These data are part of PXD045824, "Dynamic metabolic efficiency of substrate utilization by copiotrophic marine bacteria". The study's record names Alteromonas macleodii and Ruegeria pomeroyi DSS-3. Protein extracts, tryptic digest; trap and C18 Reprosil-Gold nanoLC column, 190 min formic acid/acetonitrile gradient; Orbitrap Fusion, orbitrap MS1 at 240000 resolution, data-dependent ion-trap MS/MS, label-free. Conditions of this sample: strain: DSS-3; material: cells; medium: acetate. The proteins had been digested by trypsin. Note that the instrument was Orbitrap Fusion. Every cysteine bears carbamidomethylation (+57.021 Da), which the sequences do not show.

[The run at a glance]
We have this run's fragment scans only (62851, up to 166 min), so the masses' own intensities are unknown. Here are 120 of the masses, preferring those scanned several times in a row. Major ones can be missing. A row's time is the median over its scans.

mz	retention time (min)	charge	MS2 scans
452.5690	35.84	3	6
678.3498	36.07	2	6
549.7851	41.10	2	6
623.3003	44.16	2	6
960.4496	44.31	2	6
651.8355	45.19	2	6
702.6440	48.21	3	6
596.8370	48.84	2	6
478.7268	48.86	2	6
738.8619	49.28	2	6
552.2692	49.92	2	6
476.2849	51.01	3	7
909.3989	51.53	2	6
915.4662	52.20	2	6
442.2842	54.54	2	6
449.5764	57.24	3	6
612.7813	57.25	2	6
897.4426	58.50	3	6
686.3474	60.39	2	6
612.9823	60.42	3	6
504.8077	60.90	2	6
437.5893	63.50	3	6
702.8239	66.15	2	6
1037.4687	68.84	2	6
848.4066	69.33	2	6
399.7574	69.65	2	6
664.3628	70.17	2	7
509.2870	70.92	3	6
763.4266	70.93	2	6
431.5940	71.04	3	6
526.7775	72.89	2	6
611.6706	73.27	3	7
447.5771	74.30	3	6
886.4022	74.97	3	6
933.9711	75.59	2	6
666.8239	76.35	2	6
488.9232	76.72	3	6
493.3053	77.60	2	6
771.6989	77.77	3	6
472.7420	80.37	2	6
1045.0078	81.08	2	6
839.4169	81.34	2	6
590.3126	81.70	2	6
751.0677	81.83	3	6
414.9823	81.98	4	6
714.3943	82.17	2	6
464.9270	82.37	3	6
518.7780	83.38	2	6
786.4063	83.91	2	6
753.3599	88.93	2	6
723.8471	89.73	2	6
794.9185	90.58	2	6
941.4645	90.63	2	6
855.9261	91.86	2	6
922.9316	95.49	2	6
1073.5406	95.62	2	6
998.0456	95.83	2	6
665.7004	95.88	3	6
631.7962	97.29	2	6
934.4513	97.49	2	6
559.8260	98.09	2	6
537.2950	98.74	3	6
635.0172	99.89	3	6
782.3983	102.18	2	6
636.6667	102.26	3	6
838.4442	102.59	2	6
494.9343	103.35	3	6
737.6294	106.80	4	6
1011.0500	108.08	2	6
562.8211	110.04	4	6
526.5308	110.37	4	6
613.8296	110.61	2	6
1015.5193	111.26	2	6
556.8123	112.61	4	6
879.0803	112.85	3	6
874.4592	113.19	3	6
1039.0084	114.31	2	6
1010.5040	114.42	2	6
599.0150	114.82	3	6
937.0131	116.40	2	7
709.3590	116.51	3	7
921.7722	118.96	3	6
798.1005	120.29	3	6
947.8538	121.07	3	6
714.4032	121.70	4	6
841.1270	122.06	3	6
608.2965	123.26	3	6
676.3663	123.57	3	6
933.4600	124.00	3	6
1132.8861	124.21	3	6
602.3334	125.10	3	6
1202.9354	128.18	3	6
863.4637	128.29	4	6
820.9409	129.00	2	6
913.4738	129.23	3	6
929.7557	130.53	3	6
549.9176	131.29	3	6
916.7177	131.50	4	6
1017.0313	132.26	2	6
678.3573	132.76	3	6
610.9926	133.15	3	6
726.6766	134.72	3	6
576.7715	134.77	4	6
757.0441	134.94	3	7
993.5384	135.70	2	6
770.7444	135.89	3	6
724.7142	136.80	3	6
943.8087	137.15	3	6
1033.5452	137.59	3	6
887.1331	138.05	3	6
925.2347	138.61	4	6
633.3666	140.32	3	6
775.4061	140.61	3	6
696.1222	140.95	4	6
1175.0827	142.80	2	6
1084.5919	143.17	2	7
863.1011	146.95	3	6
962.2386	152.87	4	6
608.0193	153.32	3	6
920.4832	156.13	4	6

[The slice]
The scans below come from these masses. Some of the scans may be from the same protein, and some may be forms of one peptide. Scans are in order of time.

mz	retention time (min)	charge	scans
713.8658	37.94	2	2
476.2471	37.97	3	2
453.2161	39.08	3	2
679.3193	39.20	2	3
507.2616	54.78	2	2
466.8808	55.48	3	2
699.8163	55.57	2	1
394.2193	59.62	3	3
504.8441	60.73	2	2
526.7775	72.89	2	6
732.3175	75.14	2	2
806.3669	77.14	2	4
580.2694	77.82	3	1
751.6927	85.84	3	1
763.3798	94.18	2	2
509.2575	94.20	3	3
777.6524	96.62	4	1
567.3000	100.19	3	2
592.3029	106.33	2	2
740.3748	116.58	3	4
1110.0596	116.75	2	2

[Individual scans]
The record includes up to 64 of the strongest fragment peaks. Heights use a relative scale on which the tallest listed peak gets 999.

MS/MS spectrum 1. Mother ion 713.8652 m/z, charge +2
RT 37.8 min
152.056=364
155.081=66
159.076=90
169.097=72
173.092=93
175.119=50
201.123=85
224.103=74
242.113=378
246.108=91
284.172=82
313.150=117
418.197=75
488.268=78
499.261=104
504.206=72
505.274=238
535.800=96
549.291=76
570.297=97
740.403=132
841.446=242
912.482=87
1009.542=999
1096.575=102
Best candidate: ATSASPATGLASQHK [99%]
Source protein: 2-oxoglutarate dehydrogenase E1 component (sucA, Q5LXC7)
Fragment ions: {"y2": 284.172, "y4": 499.261, "y5": 570.297, "y7": 740.403, "y8": 841.446, "y9": 912.482, "y10": 1009.542, "y10^2": 505.274, "y11": 1096.575, "b2": 173.092, "b5": 418.197, "b2-H2O": 155.081, "b3-H2O": 242.113, "b4-H2O": 313.150, "internal SA": 159.076, "internal PA": 169.097, "internal SAS": 246.108}

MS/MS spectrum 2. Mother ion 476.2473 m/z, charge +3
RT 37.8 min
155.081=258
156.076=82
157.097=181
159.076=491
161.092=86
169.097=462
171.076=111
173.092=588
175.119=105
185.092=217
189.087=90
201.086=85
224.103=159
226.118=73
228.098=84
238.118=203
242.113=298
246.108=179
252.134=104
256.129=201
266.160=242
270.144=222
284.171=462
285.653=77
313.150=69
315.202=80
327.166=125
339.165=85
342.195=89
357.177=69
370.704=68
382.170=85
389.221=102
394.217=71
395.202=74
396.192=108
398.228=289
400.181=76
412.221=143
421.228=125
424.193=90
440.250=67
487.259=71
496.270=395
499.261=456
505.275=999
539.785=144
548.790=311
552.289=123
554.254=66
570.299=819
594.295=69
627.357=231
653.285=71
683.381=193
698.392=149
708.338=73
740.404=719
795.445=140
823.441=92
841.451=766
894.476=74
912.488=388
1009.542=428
The same neutral mass as scan 1, at another charge and at about the same time. The peaks in common include scan 1's y2, y4, y5, y7, y8, y9, y10 and y10^2.
Best candidate: ATSASPATGLASQHK [99%]
Source protein: 2-oxoglutarate dehydrogenase E1 component (sucA, Q5LXC7)
Fragment ions: {"y2": 284.171, "y4": 499.261, "y5": 570.299, "y5^2": 285.653, "y6": 683.381, "y6^2": 342.195, "y7": 740.404, "y7^2": 370.704, "y8": 841.451, "y8^2": 421.228, "y9": 912.488, "y10": 1009.542, "y10^2": 505.275, "y11^2": 548.790, "b2": 173.092, "y2-H2O": 266.160, "y3-H2O": 394.217, "y3-NH3": 395.202, "y5-H2O": 552.289, "y8-H2O": 823.441, "y8-H2O^2": 412.221, "y9-H2O": 894.476, "y10-H2O^2": 496.270, "y11-H2O^2": 539.785, "b2-H2O": 155.081, "b3-H2O": 242.113, "b4-H2O": 313.150, "b5-H2O": 400.181, "internal SP-CO": 157.097, "internal SA": 159.076, "internal TS-CO": 161.092, "internal PA": 169.097, "internal TS-H2O": 171.076, "internal SP": 185.092, "internal TS": 189.087, "internal SAS-H2O": 228.098, "internal ASP-H2O": 238.118, "internal SAS": 246.108, "internal PAT-H2O": 252.134, "internal ASP": 256.129, "internal PAT": 270.144, "internal ASPA": 327.166, "internal SPAT": 357.177, "internal ASQH": 424.193, "internal PATGL": 440.250}

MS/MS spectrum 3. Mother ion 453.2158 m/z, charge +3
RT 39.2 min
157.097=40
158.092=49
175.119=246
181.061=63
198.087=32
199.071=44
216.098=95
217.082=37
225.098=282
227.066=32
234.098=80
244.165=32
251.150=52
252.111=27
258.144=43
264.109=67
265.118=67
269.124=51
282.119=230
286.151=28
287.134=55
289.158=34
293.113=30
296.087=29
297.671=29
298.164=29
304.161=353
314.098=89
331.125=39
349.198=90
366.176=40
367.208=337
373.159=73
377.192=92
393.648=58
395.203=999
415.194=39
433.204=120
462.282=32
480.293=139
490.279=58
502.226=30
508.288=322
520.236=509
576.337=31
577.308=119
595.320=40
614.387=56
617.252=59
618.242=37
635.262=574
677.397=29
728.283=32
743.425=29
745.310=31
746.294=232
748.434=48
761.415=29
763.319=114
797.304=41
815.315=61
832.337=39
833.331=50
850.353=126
Best candidate: HSGLISQDSEER [99%]
Source protein: 2-oxoglutarate dehydrogenase E1 component (sucA, Q5LXC7)
Fragment ions: {"y1": 175.119, "y2": 304.161, "y3": 433.204, "y4": 520.236, "y5": 635.262, "y6": 763.319, "y7": 850.353, "b2": 225.098, "b3": 282.119, "b4": 395.203, "b5": 508.288, "b6": 595.320, "b6^2": 298.164, "y1-NH3": 158.092, "y2-H2O": 286.151, "y2-NH3": 287.134, "y3-H2O": 415.194, "y4-H2O": 502.226, "y4-NH3^2": 252.111, "y5-H2O": 617.252, "y5-NH3": 618.242, "y6-H2O": 745.310, "y6-NH3": 746.294, "y6-H2O^2": 373.159, "y7-H2O": 832.337, "y7-NH3": 833.331, "b3-H2O": 264.109, "b4-H2O": 377.192, "b5-H2O": 490.279, "b6-H2O": 577.308, "b6-H2O^2": 289.158, "a4": 367.208, "a5": 480.293, "internal SQ-H2O": 198.087, "internal SE-H2O": 199.071, "internal SQ": 216.098, "internal SE": 217.082, "internal SGL": 258.144, "internal SQD": 331.125}

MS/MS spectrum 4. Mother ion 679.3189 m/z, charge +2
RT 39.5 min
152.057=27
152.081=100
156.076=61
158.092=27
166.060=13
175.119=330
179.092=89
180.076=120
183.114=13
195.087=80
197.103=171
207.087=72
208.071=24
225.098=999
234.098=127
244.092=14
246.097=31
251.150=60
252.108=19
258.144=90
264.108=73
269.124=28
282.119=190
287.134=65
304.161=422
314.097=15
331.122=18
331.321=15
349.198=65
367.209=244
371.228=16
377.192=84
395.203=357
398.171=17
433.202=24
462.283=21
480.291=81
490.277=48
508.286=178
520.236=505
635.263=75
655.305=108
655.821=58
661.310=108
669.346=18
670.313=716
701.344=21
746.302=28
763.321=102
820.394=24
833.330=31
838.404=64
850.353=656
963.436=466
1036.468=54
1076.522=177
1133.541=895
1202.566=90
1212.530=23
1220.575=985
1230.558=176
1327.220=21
The same neutral mass as scan 3, in a different charge state and at about the same time. The peaks in common include that scan's b5, y1, y2, y3, y4, y5, y6 and y7.
Best candidate: HSGLISQDSEER [99%]
Source protein: 2-oxoglutarate dehydrogenase E1 component (sucA, Q5LXC7)
Fragment ions: {"y1": 175.119, "y2": 304.161, "y3": 433.202, "y4": 520.236, "y5": 635.263, "y6": 763.321, "y7": 850.353, "y8": 963.436, "y9": 1076.522, "y10": 1133.541, "y11": 1220.575, "b2": 225.098, "b3": 282.119, "b4": 395.203, "b5": 508.286, "b8": 838.404, "y1-NH3": 158.092, "y2-NH3": 287.134, "y7-NH3": 833.330, "y11-H2O": 1202.566, "b2-H2O": 207.087, "b3-H2O": 264.108, "b4-H2O": 377.192, "b5-H2O": 490.277, "b8-H2O": 820.394, "b10-H2O": 1036.468, "a2": 197.103, "a4": 367.209, "a5": 480.291, "prec-H2O^2": 670.313, "internal QD": 244.092, "internal SGL": 258.144, "internal SQD": 331.122, "internal SGLI": 371.228}

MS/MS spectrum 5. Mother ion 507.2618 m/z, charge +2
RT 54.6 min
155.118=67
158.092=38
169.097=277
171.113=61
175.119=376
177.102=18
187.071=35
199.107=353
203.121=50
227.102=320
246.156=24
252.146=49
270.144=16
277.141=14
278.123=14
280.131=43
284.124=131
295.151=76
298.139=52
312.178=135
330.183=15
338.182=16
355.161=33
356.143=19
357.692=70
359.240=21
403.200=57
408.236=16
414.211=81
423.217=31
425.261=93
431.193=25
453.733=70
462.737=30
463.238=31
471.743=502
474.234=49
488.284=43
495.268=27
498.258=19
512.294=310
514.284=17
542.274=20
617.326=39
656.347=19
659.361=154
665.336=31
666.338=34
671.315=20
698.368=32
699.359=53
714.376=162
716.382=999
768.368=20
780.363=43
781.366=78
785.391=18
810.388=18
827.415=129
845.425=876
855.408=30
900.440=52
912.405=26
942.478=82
Best candidate: APEGFSLHR [99%]
Source protein: 2-oxoglutarate dehydrogenase E1 component (sucA, Q5LXC7)
Fragment ions: {"y1": 175.119, "y2": 312.178, "y3": 425.261, "y4": 512.294, "y5": 659.361, "y5^2": 330.183, "y6": 716.382, "y7": 845.425, "y7^2": 423.217, "y8": 942.478, "y8^2": 471.743, "b2": 169.097, "b3": 298.139, "b4": 355.161, "y1-NH3": 158.092, "y2-NH3": 295.151, "y3-NH3": 408.236, "y4-NH3": 495.268, "y6-H2O": 698.368, "y6-NH3": 699.359, "y7-H2O": 827.415, "y7-H2O^2": 414.211, "y8-H2O^2": 462.737, "b3-H2O": 280.131, "a3": 270.144, "prec-H2O^2": 498.258, "internal EG": 187.071, "internal PE-CO": 199.107, "internal PE": 227.102, "internal PEG": 284.124, "internal SLH": 338.182, "internal PEGF": 431.193, "y8-H2O^2 isotope": 463.238}
Probable co-eluting peptide: LGEPEEIAR [z=2] - b2 171.113, y2 246.156, y3 359.240, y4 488.284, y5 617.326, y6 714.376, y8 900.440

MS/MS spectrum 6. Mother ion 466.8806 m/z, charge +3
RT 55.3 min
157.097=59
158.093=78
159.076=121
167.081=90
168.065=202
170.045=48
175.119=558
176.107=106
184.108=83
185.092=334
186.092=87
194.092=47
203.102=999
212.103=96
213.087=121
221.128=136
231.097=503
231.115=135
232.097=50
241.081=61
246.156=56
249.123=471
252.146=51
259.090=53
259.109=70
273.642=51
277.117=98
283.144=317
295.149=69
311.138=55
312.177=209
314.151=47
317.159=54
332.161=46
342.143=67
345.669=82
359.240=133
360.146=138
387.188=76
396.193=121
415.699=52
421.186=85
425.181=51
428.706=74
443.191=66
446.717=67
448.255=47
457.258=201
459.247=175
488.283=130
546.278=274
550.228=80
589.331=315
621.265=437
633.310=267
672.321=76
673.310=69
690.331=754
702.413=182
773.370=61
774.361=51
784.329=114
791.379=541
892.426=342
Best candidate: TEEFTTGSSFHR [99%]
Source protein: 2-oxoglutarate dehydrogenase E1 component (sucA, Q5LXC7)
Fragment ions: {"y1": 175.119, "y2": 312.177, "y3": 459.247, "y4": 546.278, "y4^2": 273.642, "y5": 633.310, "y5^2": 317.159, "y6": 690.331, "y6^2": 345.669, "y7": 791.379, "y7^2": 396.193, "y8": 892.426, "y8^2": 446.717, "b2": 231.097, "y1-NH3": 158.093, "y2-NH3": 295.149, "y6-H2O": 672.321, "y6-NH3": 673.310, "y7-H2O": 773.370, "y7-H2O^2": 387.188, "b2-H2O": 213.087, "a2": 203.102, "internal TG": 159.076, "internal FT-CO": 221.128, "internal FT-H2O": 231.115, "internal EE-H2O": 241.081, "internal FT": 249.123, "internal EE": 259.090, "internal EF-H2O": 259.109, "internal EF": 277.117}
Probable co-eluting peptide: QTITELAR [z=2] - y2 246.156, y3 359.240, y4 488.283, y5 589.331, y6 702.413

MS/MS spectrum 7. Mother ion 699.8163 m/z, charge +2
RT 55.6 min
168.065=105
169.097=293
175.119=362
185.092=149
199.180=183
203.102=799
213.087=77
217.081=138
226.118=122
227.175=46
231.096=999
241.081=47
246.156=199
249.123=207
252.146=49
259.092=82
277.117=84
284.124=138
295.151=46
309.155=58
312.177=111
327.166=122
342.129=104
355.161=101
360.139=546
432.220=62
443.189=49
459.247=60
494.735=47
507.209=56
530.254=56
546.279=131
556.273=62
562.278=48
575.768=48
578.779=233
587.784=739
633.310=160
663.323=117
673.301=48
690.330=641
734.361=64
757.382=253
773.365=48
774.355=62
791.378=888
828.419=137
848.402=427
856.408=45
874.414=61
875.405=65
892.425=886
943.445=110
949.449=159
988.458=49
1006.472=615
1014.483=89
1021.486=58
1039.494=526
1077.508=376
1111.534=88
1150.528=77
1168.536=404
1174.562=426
The same neutral mass as scan 6, at another charge and at about the same time. The peaks in common include scan 6's y1, y2, y3, y4, y5, y6, y7 and y8.
Best candidate: TEEFTTGSSFHR [99%]
Source protein: 2-oxoglutarate dehydrogenase E1 component (sucA, Q5LXC7)
Fragment ions: {"y1": 175.119, "y2": 312.177, "y3": 459.247, "y4": 546.279, "y5": 633.310, "y6": 690.330, "y7": 791.378, "y8": 892.425, "y9": 1039.494, "y10": 1168.536, "b2": 231.096, "b3": 360.139, "b4": 507.209, "y2-NH3": 295.151, "y6-NH3": 673.301, "y7-H2O": 773.365, "y7-NH3": 774.355, "y8-H2O": 874.414, "y8-NH3": 875.405, "y9-H2O": 1021.486, "y10-H2O": 1150.528, "y10-H2O^2": 575.768, "b2-H2O": 213.087, "b3-H2O": 342.129, "a2": 203.102, "internal EE-H2O": 241.081, "internal FT": 249.123, "internal EE": 259.092, "internal EF": 277.117}
Probable co-eluting peptide: TDAPADAPLDADAR [z=2] - b2 217.081, y2 246.156, y4 432.220, y7 757.382, y8 828.419, y9 943.445, y10 1014.483, y11 1111.534

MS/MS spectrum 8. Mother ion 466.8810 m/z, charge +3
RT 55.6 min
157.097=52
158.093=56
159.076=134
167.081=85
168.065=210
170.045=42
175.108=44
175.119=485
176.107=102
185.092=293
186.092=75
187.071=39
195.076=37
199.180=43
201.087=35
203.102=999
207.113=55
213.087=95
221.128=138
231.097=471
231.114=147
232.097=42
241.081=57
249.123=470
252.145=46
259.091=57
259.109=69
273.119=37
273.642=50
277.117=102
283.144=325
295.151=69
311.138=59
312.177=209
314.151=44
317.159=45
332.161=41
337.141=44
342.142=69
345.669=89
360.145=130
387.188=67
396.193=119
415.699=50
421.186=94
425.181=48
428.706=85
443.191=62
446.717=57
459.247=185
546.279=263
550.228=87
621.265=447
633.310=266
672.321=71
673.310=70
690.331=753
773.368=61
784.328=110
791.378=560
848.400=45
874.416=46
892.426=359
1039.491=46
Same precursor as scan 6 and at about the same time. Recurring here: that scan's y5, y5^2, y6, y6^2, y7, y7^2, y8 and y8^2.
Best candidate: TEEFTTGSSFHR [99%]
Source protein: 2-oxoglutarate dehydrogenase E1 component (sucA, Q5LXC7)
Fragment ions: {"y1": 175.119, "y2": 312.177, "y3": 459.247, "y4": 546.279, "y4^2": 273.642, "y5": 633.310, "y5^2": 317.159, "y6": 690.331, "y6^2": 345.669, "y7": 791.378, "y7^2": 396.193, "y8": 892.426, "y8^2": 446.717, "y9": 1039.491, "b2": 231.097, "y1-NH3": 158.093, "y2-NH3": 295.151, "y6-H2O": 672.321, "y6-NH3": 673.310, "y7-H2O": 773.368, "y7-H2O^2": 387.188, "y8-H2O": 874.416, "b2-H2O": 213.087, "a2": 203.102, "internal TG": 159.076, "internal FT-CO": 221.128, "internal FT-H2O": 231.114, "internal EE-H2O": 241.081, "internal FT": 249.123, "internal EE": 259.091, "internal EF-H2O": 259.109, "internal EF": 277.117}

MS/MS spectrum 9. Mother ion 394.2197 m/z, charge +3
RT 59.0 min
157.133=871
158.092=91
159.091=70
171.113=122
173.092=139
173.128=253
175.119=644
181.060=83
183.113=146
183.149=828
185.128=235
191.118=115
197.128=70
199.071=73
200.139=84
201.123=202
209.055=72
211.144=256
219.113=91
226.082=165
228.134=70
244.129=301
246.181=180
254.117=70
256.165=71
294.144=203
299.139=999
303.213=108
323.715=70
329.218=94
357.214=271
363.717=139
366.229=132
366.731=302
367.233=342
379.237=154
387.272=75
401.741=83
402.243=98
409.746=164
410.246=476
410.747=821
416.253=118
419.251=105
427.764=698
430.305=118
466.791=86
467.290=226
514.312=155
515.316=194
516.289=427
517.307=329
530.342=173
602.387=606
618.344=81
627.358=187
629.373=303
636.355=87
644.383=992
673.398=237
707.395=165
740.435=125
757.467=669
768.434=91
Best candidate: YYPLNNIRK [90%]
Source protein: 2-oxoglutarate dehydrogenase E1 component (sucA, Q5LXC7)
Fragment ions: {"y2": 303.213, "y4": 530.342, "y5": 644.383, "y6": 757.467, "y6^2": 379.237, "y7^2": 427.764, "y3-NH3^2": 200.139, "y5-NH3": 627.358, "y6-NH3": 740.435, "y7-NH3^2": 419.251, "a2": 299.139}

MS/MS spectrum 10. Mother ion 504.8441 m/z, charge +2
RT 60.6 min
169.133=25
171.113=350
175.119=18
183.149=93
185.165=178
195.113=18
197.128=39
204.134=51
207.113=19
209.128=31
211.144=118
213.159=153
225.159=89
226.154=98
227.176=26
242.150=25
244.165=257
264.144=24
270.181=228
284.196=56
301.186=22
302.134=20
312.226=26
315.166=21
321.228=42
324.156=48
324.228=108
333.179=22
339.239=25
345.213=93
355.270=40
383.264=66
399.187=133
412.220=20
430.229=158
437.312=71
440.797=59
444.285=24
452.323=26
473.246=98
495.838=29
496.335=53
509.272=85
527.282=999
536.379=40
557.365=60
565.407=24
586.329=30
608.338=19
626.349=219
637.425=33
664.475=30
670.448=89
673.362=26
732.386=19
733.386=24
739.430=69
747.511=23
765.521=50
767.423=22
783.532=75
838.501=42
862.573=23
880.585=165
Best candidate: KPLILVTPK [99%]
Source protein: 2-oxoglutarate dehydrogenase E1 component (sucA, Q5LXC7)
Fragment ions: {"y2": 244.165, "y3": 345.213, "y4": 444.285, "y5": 557.365, "y6": 670.448, "y7": 783.532, "y8": 880.585, "y8^2": 440.797, "b2": 226.154, "b3": 339.239, "b4": 452.323, "b5": 565.407, "b6": 664.475, "b7": 765.521, "b7^2": 383.264, "b8": 862.573, "y5-H2O^2": 270.181, "b2-NH3": 209.128, "b3-H2O": 321.228, "b6-NH3^2": 324.228, "b7-H2O": 747.511, "prec-H2O^2": 495.838, "prec-NH3^2": 496.335, "internal PLIL": 437.312, "internal PLILV": 536.379, "internal PLILVT": 637.425}
Probable co-eluting peptide: VAVIVPPEGK [z=2] - b2 171.113, y2 204.134, y4 430.229, y5 527.282, y6 626.349, y7 739.430, y8 838.501

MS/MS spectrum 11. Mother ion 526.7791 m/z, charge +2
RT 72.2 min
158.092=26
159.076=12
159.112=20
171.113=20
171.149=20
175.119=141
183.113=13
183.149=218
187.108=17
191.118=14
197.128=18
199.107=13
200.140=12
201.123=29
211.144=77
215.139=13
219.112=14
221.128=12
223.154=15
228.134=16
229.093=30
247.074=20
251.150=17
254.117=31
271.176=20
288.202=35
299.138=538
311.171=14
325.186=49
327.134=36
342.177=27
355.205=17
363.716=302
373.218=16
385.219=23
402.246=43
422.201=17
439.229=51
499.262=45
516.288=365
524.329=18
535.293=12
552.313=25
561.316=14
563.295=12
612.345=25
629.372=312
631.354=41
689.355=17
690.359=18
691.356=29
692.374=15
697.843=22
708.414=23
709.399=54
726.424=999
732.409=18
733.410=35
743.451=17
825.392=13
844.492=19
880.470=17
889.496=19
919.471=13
Compared with scan 9, this peptide measures about 128.09 Da lighter. Shifted by that mass, divided by the ion's charge: scan 9's y2 to 175.119 (y1 here), y4 to 402.246 (y3 here), y5 to 516.288 (y4 here), y6 to 629.372 (y5 here), y7^2 to 363.716 (y6^2 here).
Best candidate: YYPLNNIR [99%]
Source protein: 2-oxoglutarate dehydrogenase E1 component (sucA, Q5LXC7)
Fragment ions: {"y1": 175.119, "y2": 288.202, "y3": 402.246, "y4": 516.288, "y5": 629.372, "y6": 726.424, "y6^2": 363.716, "y7": 889.496, "b2": 327.134, "y1-NH3": 158.092, "y2-NH3": 271.176, "y3-NH3": 385.219, "y4-NH3": 499.262, "y5-NH3": 612.345, "y6-NH3": 709.399, "y6-NH3^2": 355.205, "a2": 299.138, "internal PL-CO": 183.149, "internal LN-CO": 200.140, "internal PL": 211.144, "internal LN": 228.134, "internal NN": 229.093, "internal PLN": 325.186, "internal LNN": 342.177, "internal PLNN": 439.229, "internal PLNNI": 552.313}

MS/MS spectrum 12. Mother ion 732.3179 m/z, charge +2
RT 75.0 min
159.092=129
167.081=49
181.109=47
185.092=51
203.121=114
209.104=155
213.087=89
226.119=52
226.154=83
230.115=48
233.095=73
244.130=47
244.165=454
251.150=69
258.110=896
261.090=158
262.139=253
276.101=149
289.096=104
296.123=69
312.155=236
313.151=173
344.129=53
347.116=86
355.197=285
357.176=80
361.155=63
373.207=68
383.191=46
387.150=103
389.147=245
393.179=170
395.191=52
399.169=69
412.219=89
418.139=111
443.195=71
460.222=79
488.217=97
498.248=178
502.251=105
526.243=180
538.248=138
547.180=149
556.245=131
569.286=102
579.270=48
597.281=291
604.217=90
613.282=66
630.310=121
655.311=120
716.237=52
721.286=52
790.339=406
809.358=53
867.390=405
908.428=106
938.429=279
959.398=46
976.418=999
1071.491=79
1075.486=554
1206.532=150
Best candidate: GAEMVWCQEEPK [99%]
Source protein: 2-oxoglutarate dehydrogenase E1 component (sucA, Q5LXC7)
Fragment ions: {"y2": 244.165, "y3": 373.207, "y4": 502.251, "y5": 630.310, "y6": 790.339, "y7": 976.418, "y8": 1075.486, "y8^2": 538.248, "y9": 1206.532, "b3": 258.110, "b4": 389.147, "b5": 488.217, "y2-H2O": 226.154, "y3-H2O": 355.197, "y5-NH3": 613.282, "y7-NH3": 959.398, "a3": 230.115, "a4": 361.155, "a5": 460.222, "internal EM-CO": 233.095, "internal EM": 261.090, "internal CQ": 289.096, "internal WC": 347.116, "internal QEE": 387.150, "internal CQE": 418.139, "internal CQEE": 547.180, "internal WCQE": 604.217, "immonium W": 159.092}
Probable co-eluting peptide: GSMLHAPDVYMDK [z=2] - y2 262.139, b3 276.101, y3 393.179, b5 526.243, y4 556.245, b6 597.281, y5 655.311, b8 809.358, y7 867.390, b9 908.428, y8 938.429, b10 1071.491

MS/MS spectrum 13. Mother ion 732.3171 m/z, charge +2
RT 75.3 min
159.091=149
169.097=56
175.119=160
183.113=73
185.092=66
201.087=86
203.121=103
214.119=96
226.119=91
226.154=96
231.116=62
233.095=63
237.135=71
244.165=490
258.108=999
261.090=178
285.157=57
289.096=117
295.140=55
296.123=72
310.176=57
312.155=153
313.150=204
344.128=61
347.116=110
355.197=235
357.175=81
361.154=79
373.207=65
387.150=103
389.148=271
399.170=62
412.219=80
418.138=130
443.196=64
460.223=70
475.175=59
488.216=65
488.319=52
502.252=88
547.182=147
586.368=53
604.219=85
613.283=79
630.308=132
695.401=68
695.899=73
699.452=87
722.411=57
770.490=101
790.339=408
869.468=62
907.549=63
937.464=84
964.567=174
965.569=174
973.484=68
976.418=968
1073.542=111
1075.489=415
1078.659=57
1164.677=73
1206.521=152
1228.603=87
Same precursor as scan 12 and at about the same time. The peaks in common include scan 12's y2, y3, y4, y5, y6, y7, y8 and y9.
Best candidate: GAEMVWCQEEPK [99%]
Source protein: 2-oxoglutarate dehydrogenase E1 component (sucA, Q5LXC7)
Fragment ions: {"y2": 244.165, "y3": 373.207, "y4": 502.252, "y5": 630.308, "y6": 790.339, "y7": 976.418, "y8": 1075.489, "y9": 1206.521, "b3": 258.108, "b4": 389.148, "b5": 488.216, "y2-H2O": 226.154, "y3-H2O": 355.197, "y5-NH3": 613.283, "a4": 361.154, "a5": 460.223, "internal AE": 201.087, "internal MV-CO": 203.121, "internal MV": 231.116, "internal EM-CO": 233.095, "internal EM": 261.090, "internal CQ": 289.096, "internal WC": 347.116, "internal QEE": 387.150, "internal CQE": 418.138, "internal WCQ": 475.175, "internal CQEE": 547.182, "internal WCQE": 604.219, "immonium W": 159.091}

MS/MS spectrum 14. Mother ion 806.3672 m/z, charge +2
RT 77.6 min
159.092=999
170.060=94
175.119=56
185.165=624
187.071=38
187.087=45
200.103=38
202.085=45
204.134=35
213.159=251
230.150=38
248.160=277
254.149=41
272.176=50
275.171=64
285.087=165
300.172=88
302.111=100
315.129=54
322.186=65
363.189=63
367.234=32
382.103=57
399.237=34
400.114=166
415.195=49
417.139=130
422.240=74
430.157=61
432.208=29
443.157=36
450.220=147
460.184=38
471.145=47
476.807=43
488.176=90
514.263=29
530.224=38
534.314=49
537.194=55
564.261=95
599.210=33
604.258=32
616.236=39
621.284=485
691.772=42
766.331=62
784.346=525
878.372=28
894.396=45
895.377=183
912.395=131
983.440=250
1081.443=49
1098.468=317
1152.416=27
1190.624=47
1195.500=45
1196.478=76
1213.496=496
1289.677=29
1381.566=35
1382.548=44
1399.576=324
Best candidate: VLWDDAQYGNSDTK [99%]
Source protein: 2-oxoglutarate dehydrogenase E1 component (sucA, Q5LXC7)
Fragment ions: {"y2": 248.160, "y3": 363.189, "y4": 450.220, "y5": 564.261, "y6": 621.284, "y7": 784.346, "y8": 912.395, "y9": 983.440, "y10": 1098.468, "y11": 1213.496, "y12": 1399.576, "b2": 213.159, "b3": 399.237, "b4": 514.263, "y2-H2O": 230.150, "y4-H2O": 432.208, "y6-NH3": 604.258, "y7-H2O": 766.331, "y8-H2O": 894.396, "y8-NH3": 895.377, "y10-NH3": 1081.443, "y11-NH3": 1196.478, "y12-H2O": 1381.566, "y12-NH3": 1382.548, "y12-NH3^2": 691.772, "a2": 185.165, "internal DA": 187.071, "internal AQ": 200.103, "internal LW-CO": 272.176, "internal LW": 300.172, "internal WD": 302.111, "internal DAQ": 315.129, "internal LWD": 415.195, "internal WDD": 417.139, "internal DDAQ": 430.157, "internal WDDA": 488.176, "internal LWDD": 530.224, "immonium W": 159.092}

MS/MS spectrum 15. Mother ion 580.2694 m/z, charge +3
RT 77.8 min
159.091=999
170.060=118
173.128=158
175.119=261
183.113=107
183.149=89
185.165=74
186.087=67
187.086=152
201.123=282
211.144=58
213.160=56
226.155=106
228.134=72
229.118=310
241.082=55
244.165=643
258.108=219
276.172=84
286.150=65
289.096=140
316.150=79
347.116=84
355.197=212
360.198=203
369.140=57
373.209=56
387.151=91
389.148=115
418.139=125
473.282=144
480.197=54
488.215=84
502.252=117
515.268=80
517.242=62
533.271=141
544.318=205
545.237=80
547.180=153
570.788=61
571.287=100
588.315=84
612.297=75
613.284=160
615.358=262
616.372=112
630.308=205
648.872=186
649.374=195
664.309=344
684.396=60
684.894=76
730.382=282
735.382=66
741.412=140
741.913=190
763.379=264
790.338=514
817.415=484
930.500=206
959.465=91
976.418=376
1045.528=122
Against scan 12, the neutral mass is about 275.17 Da heavier. The peaks in common include scan 12's y2, y3, y4, y5, y6 and y7. Moved by the same mass: that scan's b3 to 533.271 (b5 here), b4 to 664.309 (b6 here), b5 to 763.379 (b7 here).
Best candidate: FKGAEMVWCQEEPK [99%]
Source protein: 2-oxoglutarate dehydrogenase E1 component (sucA, Q5LXC7)
Fragment ions: {"y2": 244.165, "y3": 373.209, "y4": 502.252, "y5": 630.308, "y6": 790.338, "y7": 976.418, "b2": 276.172, "b5": 533.271, "b6": 664.309, "b7": 763.379, "y2-H2O": 226.155, "y3-H2O": 355.197, "y5-H2O": 612.297, "y5-NH3": 613.284, "y7-NH3^2": 480.197, "a7": 735.382, "internal GAE": 258.108, "internal QEE-H2O": 369.140, "internal QEE": 387.151, "internal GAEM": 389.148, "internal CQE": 418.139, "internal CQEE": 547.180, "immonium W": 159.091}

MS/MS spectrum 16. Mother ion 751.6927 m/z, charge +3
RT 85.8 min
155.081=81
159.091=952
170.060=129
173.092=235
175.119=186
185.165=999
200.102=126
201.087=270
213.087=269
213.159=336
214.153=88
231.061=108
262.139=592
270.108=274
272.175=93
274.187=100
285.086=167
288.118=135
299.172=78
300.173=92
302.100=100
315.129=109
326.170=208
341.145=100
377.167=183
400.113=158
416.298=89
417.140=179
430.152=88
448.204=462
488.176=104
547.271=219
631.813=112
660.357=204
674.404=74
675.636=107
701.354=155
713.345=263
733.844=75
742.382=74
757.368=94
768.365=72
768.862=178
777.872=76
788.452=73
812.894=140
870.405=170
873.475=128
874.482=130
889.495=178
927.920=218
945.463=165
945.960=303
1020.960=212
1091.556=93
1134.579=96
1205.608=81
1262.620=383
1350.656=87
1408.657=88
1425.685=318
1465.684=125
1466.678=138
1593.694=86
Relative to scan 14, this peptide measures about 641.34 Da heavier. Recurring here: scan 14's b2. Shifted by that mass: scan 14's y2 to 889.495 (y8 here), y4 to 1091.556 (y10 here), y5 to 1205.608 (y11 here), y6 to 1262.620 (y12 here), y7 to 1425.685 (y13 here).
Best candidate: VLWDDAQYGNSDTKLVADDK [99%]
Source protein: 2-oxoglutarate dehydrogenase E1 component (sucA, Q5LXC7)
Fragment ions: {"y2": 262.139, "y3": 377.167, "y4": 448.204, "y5": 547.271, "y6": 660.357, "y7": 788.452, "y8": 889.495, "y10": 1091.556, "y11": 1205.608, "y12": 1262.620, "y12^2": 631.813, "y13": 1425.685, "y13^2": 713.345, "y15^2": 812.894, "y16^2": 870.405, "y17^2": 927.920, "y18^2": 1020.960, "b2": 213.159, "y13-NH3": 1408.657, "y14-H2O^2": 768.365, "y14-NH3^2": 768.862, "a2": 185.165, "internal AQ": 200.102, "internal DD": 231.061, "internal DDA": 302.100, "internal DAQ": 315.129, "internal WDD": 417.140, "internal WDDA": 488.176, "immonium W": 159.091}

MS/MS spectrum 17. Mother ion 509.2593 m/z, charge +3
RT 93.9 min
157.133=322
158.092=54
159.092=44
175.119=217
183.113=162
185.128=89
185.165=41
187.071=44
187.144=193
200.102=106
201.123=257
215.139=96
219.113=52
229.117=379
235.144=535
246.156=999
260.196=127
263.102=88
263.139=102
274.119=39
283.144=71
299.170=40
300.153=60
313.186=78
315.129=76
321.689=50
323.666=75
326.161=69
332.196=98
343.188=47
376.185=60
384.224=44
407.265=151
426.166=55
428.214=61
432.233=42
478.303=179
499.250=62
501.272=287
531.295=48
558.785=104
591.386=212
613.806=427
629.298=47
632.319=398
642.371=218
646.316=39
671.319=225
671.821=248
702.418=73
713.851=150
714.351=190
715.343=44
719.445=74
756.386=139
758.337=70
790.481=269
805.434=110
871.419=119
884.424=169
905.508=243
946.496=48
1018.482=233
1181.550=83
Best candidate: VYFDLLEERDAR [99%]
Source protein: 2-oxoglutarate dehydrogenase E1 component (sucA, Q5LXC7)
Fragment ions: {"y1": 175.119, "y2": 246.156, "y5^2": 323.666, "y8^2": 501.272, "y9^2": 558.785, "y10^2": 632.319, "y11^2": 713.851, "b2": 263.139, "y1-NH3": 158.092, "y5-NH3": 629.298, "y6-NH3": 758.337, "y7-NH3": 871.419, "a2": 235.144, "internal FDL": 376.185, "internal YFD": 426.166, "y11^2 isotope": 714.351}
Probable co-eluting peptide: LDAQIAFLK [z=2] - b2 229.117, y2 260.196, b3 300.153, y3 407.265, b4 428.214, y4 478.303, y5 591.386, y6 719.445, y7 790.481, y8 905.508

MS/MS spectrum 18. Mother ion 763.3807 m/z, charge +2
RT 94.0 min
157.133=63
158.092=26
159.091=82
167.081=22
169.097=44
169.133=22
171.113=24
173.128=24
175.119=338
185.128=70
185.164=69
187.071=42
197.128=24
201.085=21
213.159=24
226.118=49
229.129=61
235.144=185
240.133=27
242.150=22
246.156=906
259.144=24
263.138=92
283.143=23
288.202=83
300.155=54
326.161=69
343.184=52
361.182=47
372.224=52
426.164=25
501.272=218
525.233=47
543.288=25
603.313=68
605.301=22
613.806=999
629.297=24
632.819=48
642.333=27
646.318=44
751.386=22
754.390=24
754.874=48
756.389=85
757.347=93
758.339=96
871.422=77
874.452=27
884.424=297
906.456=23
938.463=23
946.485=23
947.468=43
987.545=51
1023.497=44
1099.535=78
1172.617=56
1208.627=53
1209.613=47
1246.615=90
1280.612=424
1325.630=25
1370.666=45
Same neutral mass as scan 17, in a different charge state and at about the same time. The peaks in common include scan 17's b2, y1, y2 and y8^2.
Best candidate: VYFDLLEERDAR [90%]
Source protein: 2-oxoglutarate dehydrogenase E1 component (sucA, Q5LXC7)
Fragment ions: {"y1": 175.119, "y2": 246.156, "y3": 361.182, "y8^2": 501.272, "b2": 263.138, "b4": 525.233, "b10": 1280.612, "y1-NH3": 158.092, "y2-NH3": 229.129, "y5-NH3": 629.297, "y6-NH3": 758.339, "y7-NH3": 871.422, "y9-NH3": 1099.535, "y10-NH3": 1246.615, "a2": 235.144, "prec-NH3^2": 754.874, "internal DA": 187.071, "internal YFD": 426.164}

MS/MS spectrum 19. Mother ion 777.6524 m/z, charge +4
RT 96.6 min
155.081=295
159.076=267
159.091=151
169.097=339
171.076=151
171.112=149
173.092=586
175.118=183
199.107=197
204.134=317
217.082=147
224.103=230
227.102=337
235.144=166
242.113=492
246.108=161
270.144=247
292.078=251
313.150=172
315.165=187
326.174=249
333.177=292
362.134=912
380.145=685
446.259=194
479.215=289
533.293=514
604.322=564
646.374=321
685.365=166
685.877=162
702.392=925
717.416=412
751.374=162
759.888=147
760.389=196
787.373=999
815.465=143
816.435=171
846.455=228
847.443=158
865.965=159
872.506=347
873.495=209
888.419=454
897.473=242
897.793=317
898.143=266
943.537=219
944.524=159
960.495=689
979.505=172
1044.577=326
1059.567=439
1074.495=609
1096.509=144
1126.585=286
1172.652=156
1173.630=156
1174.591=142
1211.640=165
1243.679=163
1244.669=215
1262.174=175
Best candidate: ATSASPATGLASQHKAQQEALVNEALSIEGK [90%]
Source protein: 2-oxoglutarate dehydrogenase E1 component (sucA, Q5LXC7)
Fragment ions: {"y2": 204.134, "y3": 333.177, "y4": 446.259, "y5": 533.293, "y6": 646.374, "y7": 717.416, "y8": 846.455, "y9": 960.495, "y10": 1059.567, "y11": 1172.652, "y12": 1243.679, "y26^3": 897.473, "b2": 173.092, "y3-H2O": 315.165, "y22-H2O^2": 1173.630, "b2-H2O": 155.081, "b3-H2O": 242.113, "b4-H2O": 313.150, "internal SAS": 246.108, "internal PAT": 270.144}
Probable co-eluting peptide: DTYVWTPGQDGWK [z=2] - b2 217.082, b3 380.145, b4 479.215, y7 787.373, y8 888.419, y9 1074.495

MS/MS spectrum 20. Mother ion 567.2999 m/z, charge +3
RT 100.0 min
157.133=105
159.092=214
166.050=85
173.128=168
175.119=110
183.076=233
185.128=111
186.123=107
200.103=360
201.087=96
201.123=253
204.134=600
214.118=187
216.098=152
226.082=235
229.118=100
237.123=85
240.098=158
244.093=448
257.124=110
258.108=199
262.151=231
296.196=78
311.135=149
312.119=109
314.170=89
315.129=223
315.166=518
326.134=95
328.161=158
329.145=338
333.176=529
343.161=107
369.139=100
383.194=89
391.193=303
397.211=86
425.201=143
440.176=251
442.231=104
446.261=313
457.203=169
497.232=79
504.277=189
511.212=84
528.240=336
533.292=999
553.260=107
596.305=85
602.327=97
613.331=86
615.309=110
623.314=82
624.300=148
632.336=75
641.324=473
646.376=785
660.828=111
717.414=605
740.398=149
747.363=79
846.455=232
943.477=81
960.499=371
Against scan 19, this peptide measures about 1407.70 Da lighter. Recurring here: that scan's y2, y3, y4, y5, y6, y7, y8 and y9.
Best candidate: AQQEALVNEALSIEGK [99%]
Source protein: 2-oxoglutarate dehydrogenase E1 component (sucA, Q5LXC7)
Fragment ions: {"y2": 204.134, "y3": 333.176, "y4": 446.261, "y5": 533.292, "y6": 646.376, "y7": 717.414, "y8": 846.455, "y9": 960.499, "b2": 200.103, "b3": 328.161, "b4": 457.203, "b5": 528.240, "b6": 641.324, "b7": 740.398, "y2-H2O": 186.123, "y3-H2O": 315.166, "y9-NH3": 943.477, "b2-NH3": 183.076, "b3-NH3": 311.135, "b4-NH3": 440.176, "b5-NH3": 511.212, "b6-H2O": 623.314, "b6-NH3": 624.300, "a6": 613.331, "internal AL-CO": 157.133, "internal LS-CO": 173.128, "internal AL": 185.128, "internal EA": 201.087, "internal LS": 201.123, "internal VN": 214.118, "internal NE-CO": 216.098, "internal NE-H2O": 226.082, "internal QE-H2O": 240.098, "internal NE": 244.093, "internal QQ": 257.124, "internal QE": 258.108, "internal EAL": 314.170, "internal NEA": 315.129, "internal QEA": 329.145, "internal VNE": 343.161, "internal QEAL": 442.231}
Probable co-eluting peptide: LDLSKLPNHANMWDQIESR [z=4] - y1 175.119, b2 229.118, y2 262.151, y3 391.193, y4 504.277, y5 632.336, y6 747.363

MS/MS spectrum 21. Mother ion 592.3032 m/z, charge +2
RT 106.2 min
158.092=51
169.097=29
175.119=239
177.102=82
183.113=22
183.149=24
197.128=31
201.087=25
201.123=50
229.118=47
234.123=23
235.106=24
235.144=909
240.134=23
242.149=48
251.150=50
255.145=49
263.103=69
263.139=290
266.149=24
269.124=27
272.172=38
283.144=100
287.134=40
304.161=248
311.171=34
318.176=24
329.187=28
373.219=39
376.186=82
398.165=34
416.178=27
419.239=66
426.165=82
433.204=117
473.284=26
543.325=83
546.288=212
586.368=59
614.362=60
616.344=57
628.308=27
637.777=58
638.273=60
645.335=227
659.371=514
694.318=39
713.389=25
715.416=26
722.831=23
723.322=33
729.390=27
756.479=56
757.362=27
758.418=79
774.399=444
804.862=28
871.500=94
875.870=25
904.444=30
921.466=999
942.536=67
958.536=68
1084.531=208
Best candidate: VYFDLLEER [99%]
Source protein: 2-oxoglutarate dehydrogenase E1 component (sucA, Q5LXC7)
Fragment ions: {"y1": 175.119, "y2": 304.161, "y3": 433.204, "y4": 546.288, "y5": 659.371, "y6": 774.399, "y7": 921.466, "y8": 1084.531, "b2": 263.139, "y1-NH3": 158.092, "y2-NH3": 287.134, "y3-NH3": 416.178, "y7-NH3": 904.444, "a2": 235.144, "internal DL-CO": 201.123, "internal DL": 229.118, "internal FD-CO": 235.106, "internal FD": 263.103, "internal FDL": 376.186, "internal YFD": 426.165}

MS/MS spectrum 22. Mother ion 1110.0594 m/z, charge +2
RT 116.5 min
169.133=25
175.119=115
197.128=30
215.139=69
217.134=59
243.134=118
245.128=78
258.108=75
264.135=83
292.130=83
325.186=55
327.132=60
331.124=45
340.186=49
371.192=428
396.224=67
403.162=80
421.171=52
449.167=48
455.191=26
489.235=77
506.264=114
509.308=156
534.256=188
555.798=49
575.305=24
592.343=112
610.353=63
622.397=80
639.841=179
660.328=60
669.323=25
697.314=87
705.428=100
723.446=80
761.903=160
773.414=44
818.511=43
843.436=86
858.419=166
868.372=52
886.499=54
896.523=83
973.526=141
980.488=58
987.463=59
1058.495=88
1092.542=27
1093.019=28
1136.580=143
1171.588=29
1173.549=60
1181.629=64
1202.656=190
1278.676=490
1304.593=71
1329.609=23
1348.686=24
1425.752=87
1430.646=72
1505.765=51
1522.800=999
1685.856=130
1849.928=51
Best candidate: IEQYYPFPAHSLINELER [99%]
Source protein: 2-oxoglutarate dehydrogenase E1 component (sucA, Q5LXC7)
Fragment ions: {"y1": 175.119, "y5": 660.328, "y6": 773.414, "y7": 886.499, "y8": 973.526, "y9^2": 555.798, "y10": 1181.629, "y11": 1278.676, "y11^2": 639.841, "y12": 1425.752, "y13": 1522.800, "y13^2": 761.903, "y14": 1685.856, "y14^2": 843.436, "b2": 243.134, "b3": 371.192, "b4": 534.256, "b5": 697.314, "y13-NH3": 1505.765, "y16-NH3^2": 980.488, "a2": 215.139, "a4": 506.264, "a5": 669.323, "internal PF-CO": 217.134, "internal PF": 245.128, "internal EQ": 258.108, "internal QY-CO": 264.135, "internal QY": 292.130, "internal YY": 327.132, "internal EQY-H2O": 403.162, "internal EQY": 421.171, "internal QYY": 455.191}

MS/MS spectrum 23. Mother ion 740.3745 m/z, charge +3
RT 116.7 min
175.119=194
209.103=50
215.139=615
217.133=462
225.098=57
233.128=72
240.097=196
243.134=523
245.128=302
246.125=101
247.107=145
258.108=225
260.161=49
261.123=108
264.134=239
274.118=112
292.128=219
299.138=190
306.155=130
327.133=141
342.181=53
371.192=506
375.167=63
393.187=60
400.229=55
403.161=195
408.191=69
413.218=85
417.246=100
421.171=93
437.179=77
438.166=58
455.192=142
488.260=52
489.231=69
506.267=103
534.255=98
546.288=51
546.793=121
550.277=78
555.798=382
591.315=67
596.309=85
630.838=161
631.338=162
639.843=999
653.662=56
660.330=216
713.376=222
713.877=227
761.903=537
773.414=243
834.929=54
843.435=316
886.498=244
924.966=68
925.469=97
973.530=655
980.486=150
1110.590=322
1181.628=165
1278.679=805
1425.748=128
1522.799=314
Same neutral mass as scan 22, in a different charge state and at about the same time. Shared peaks include that scan's y9^2, y10, y11, y11^2, y12, y13, y13^2 and y14^2.
Best candidate: IEQYYPFPAHSLINELER [99%]
Source protein: 2-oxoglutarate dehydrogenase E1 component (sucA, Q5LXC7)
Fragment ions: {"y1": 175.119, "y3": 417.246, "y4": 546.288, "y5": 660.330, "y6": 773.414, "y7": 886.498, "y8": 973.530, "y9": 1110.590, "y9^2": 555.798, "y10": 1181.628, "y10^2": 591.315, "y11": 1278.679, "y11^2": 639.843, "y12": 1425.748, "y12^2": 713.376, "y13": 1522.799, "y13^2": 761.903, "y14^2": 843.435, "y15^2": 924.966, "b2": 243.134, "b3": 371.192, "b4": 534.255, "y9-H2O^2": 546.793, "y11-H2O^2": 630.838, "y14-NH3^2": 834.929, "y16-NH3^2": 980.486, "a2": 215.139, "internal AH": 209.103, "internal PF-CO": 217.133, "internal HS": 225.098, "internal YP-CO": 233.128, "internal EQ-H2O": 240.097, "internal PF": 245.128, "internal EQ": 258.108, "internal YP": 261.123, "internal QY-CO": 264.134, "internal QY": 292.128, "internal YY-CO": 299.138, "internal PAH": 306.155, "internal YY": 327.133, "internal PFP": 342.181, "internal PAHS": 393.187, "internal EQY-H2O": 403.161, "internal YPF": 408.191, "internal PFPA": 413.218, "internal EQY": 421.171, "internal QYY": 455.192, "internal PFPAH": 550.277, "y11-H2O^2 isotope": 631.338, "y12^2 isotope": 713.877, "y15^2 isotope": 925.469}

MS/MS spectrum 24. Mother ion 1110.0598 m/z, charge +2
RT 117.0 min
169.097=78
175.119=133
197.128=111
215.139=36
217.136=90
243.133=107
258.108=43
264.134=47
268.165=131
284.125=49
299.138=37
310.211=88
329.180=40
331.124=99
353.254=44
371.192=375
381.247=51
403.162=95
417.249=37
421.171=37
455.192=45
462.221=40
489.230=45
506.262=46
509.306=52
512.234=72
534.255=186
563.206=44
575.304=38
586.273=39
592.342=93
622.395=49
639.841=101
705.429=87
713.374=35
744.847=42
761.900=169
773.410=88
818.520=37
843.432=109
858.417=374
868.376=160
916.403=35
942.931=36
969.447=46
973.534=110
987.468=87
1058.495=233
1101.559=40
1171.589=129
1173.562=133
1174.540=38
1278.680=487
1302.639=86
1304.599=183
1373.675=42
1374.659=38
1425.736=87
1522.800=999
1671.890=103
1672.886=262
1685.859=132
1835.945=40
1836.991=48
Same precursor as scan 22 and at about the same time. Recurring here: scan 22's y8, y11, y11^2, y12, y13, y13^2, y14 and y14^2.
Best candidate: IEQYYPFPAHSLINELER [99%]
Source protein: 2-oxoglutarate dehydrogenase E1 component (sucA, Q5LXC7)
Fragment ions: {"y1": 175.119, "y3": 417.249, "y6": 773.410, "y8": 973.534, "y11": 1278.680, "y11^2": 639.841, "y12": 1425.736, "y12^2": 713.374, "y13": 1522.800, "y13^2": 761.900, "y14": 1685.859, "y14^2": 843.432, "b2": 243.133, "b3": 371.192, "b4": 534.255, "a2": 215.139, "a4": 506.262, "internal PA": 169.097, "internal EQ": 258.108, "internal EQY-H2O": 403.162, "internal EQY": 421.171, "internal QYY": 455.192}

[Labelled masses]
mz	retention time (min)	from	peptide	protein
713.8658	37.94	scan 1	ATSASPATGLASQHK	sucA
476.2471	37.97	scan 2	ATSASPATGLASQHK	sucA
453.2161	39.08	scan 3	HSGLISQDSEER	sucA
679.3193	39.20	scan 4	HSGLISQDSEER	sucA
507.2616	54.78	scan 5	APEGFSLHR	sucA
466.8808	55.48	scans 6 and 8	TEEFTTGSSFHR	sucA
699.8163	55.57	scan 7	TEEFTTGSSFHR	sucA
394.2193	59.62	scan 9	YYPLNNIRK	sucA
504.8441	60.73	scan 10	KPLILVTPK	sucA
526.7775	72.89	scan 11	YYPLNNIR	sucA
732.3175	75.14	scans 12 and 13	GAEMVWCQEEPK	sucA
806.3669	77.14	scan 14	VLWDDAQYGNSDTK	sucA
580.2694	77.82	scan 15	FKGAEMVWCQEEPK	sucA
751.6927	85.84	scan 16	VLWDDAQYGNSDTKLVADDK	sucA
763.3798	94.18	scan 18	VYFDLLEERDAR	sucA
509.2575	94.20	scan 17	VYFDLLEERDAR	sucA
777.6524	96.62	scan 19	ATSASPATGLASQHKAQQEALVNEALSIEGK	sucA
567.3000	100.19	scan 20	AQQEALVNEALSIEGK	sucA
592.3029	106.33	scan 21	VYFDLLEER	sucA
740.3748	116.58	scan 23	IEQYYPFPAHSLINELER	sucA
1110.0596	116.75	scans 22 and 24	IEQYYPFPAHSLINELER	sucA

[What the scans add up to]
- Scans 1, 2, 3, 4, 5, 6, 7, 8, 9, 10, 11, 12, 13, 14, 15, 16, 17, 18, 19, 20, 21, 22, 23 and 24: 16 peptides of 2-oxoglutarate dehydrogenase E1 component (sucA, Q5LXC7). These scans cover residues 602-610, 665-685, 809-817, 829-860, 871-882, 892-923 and 955-985 of its 985 residues.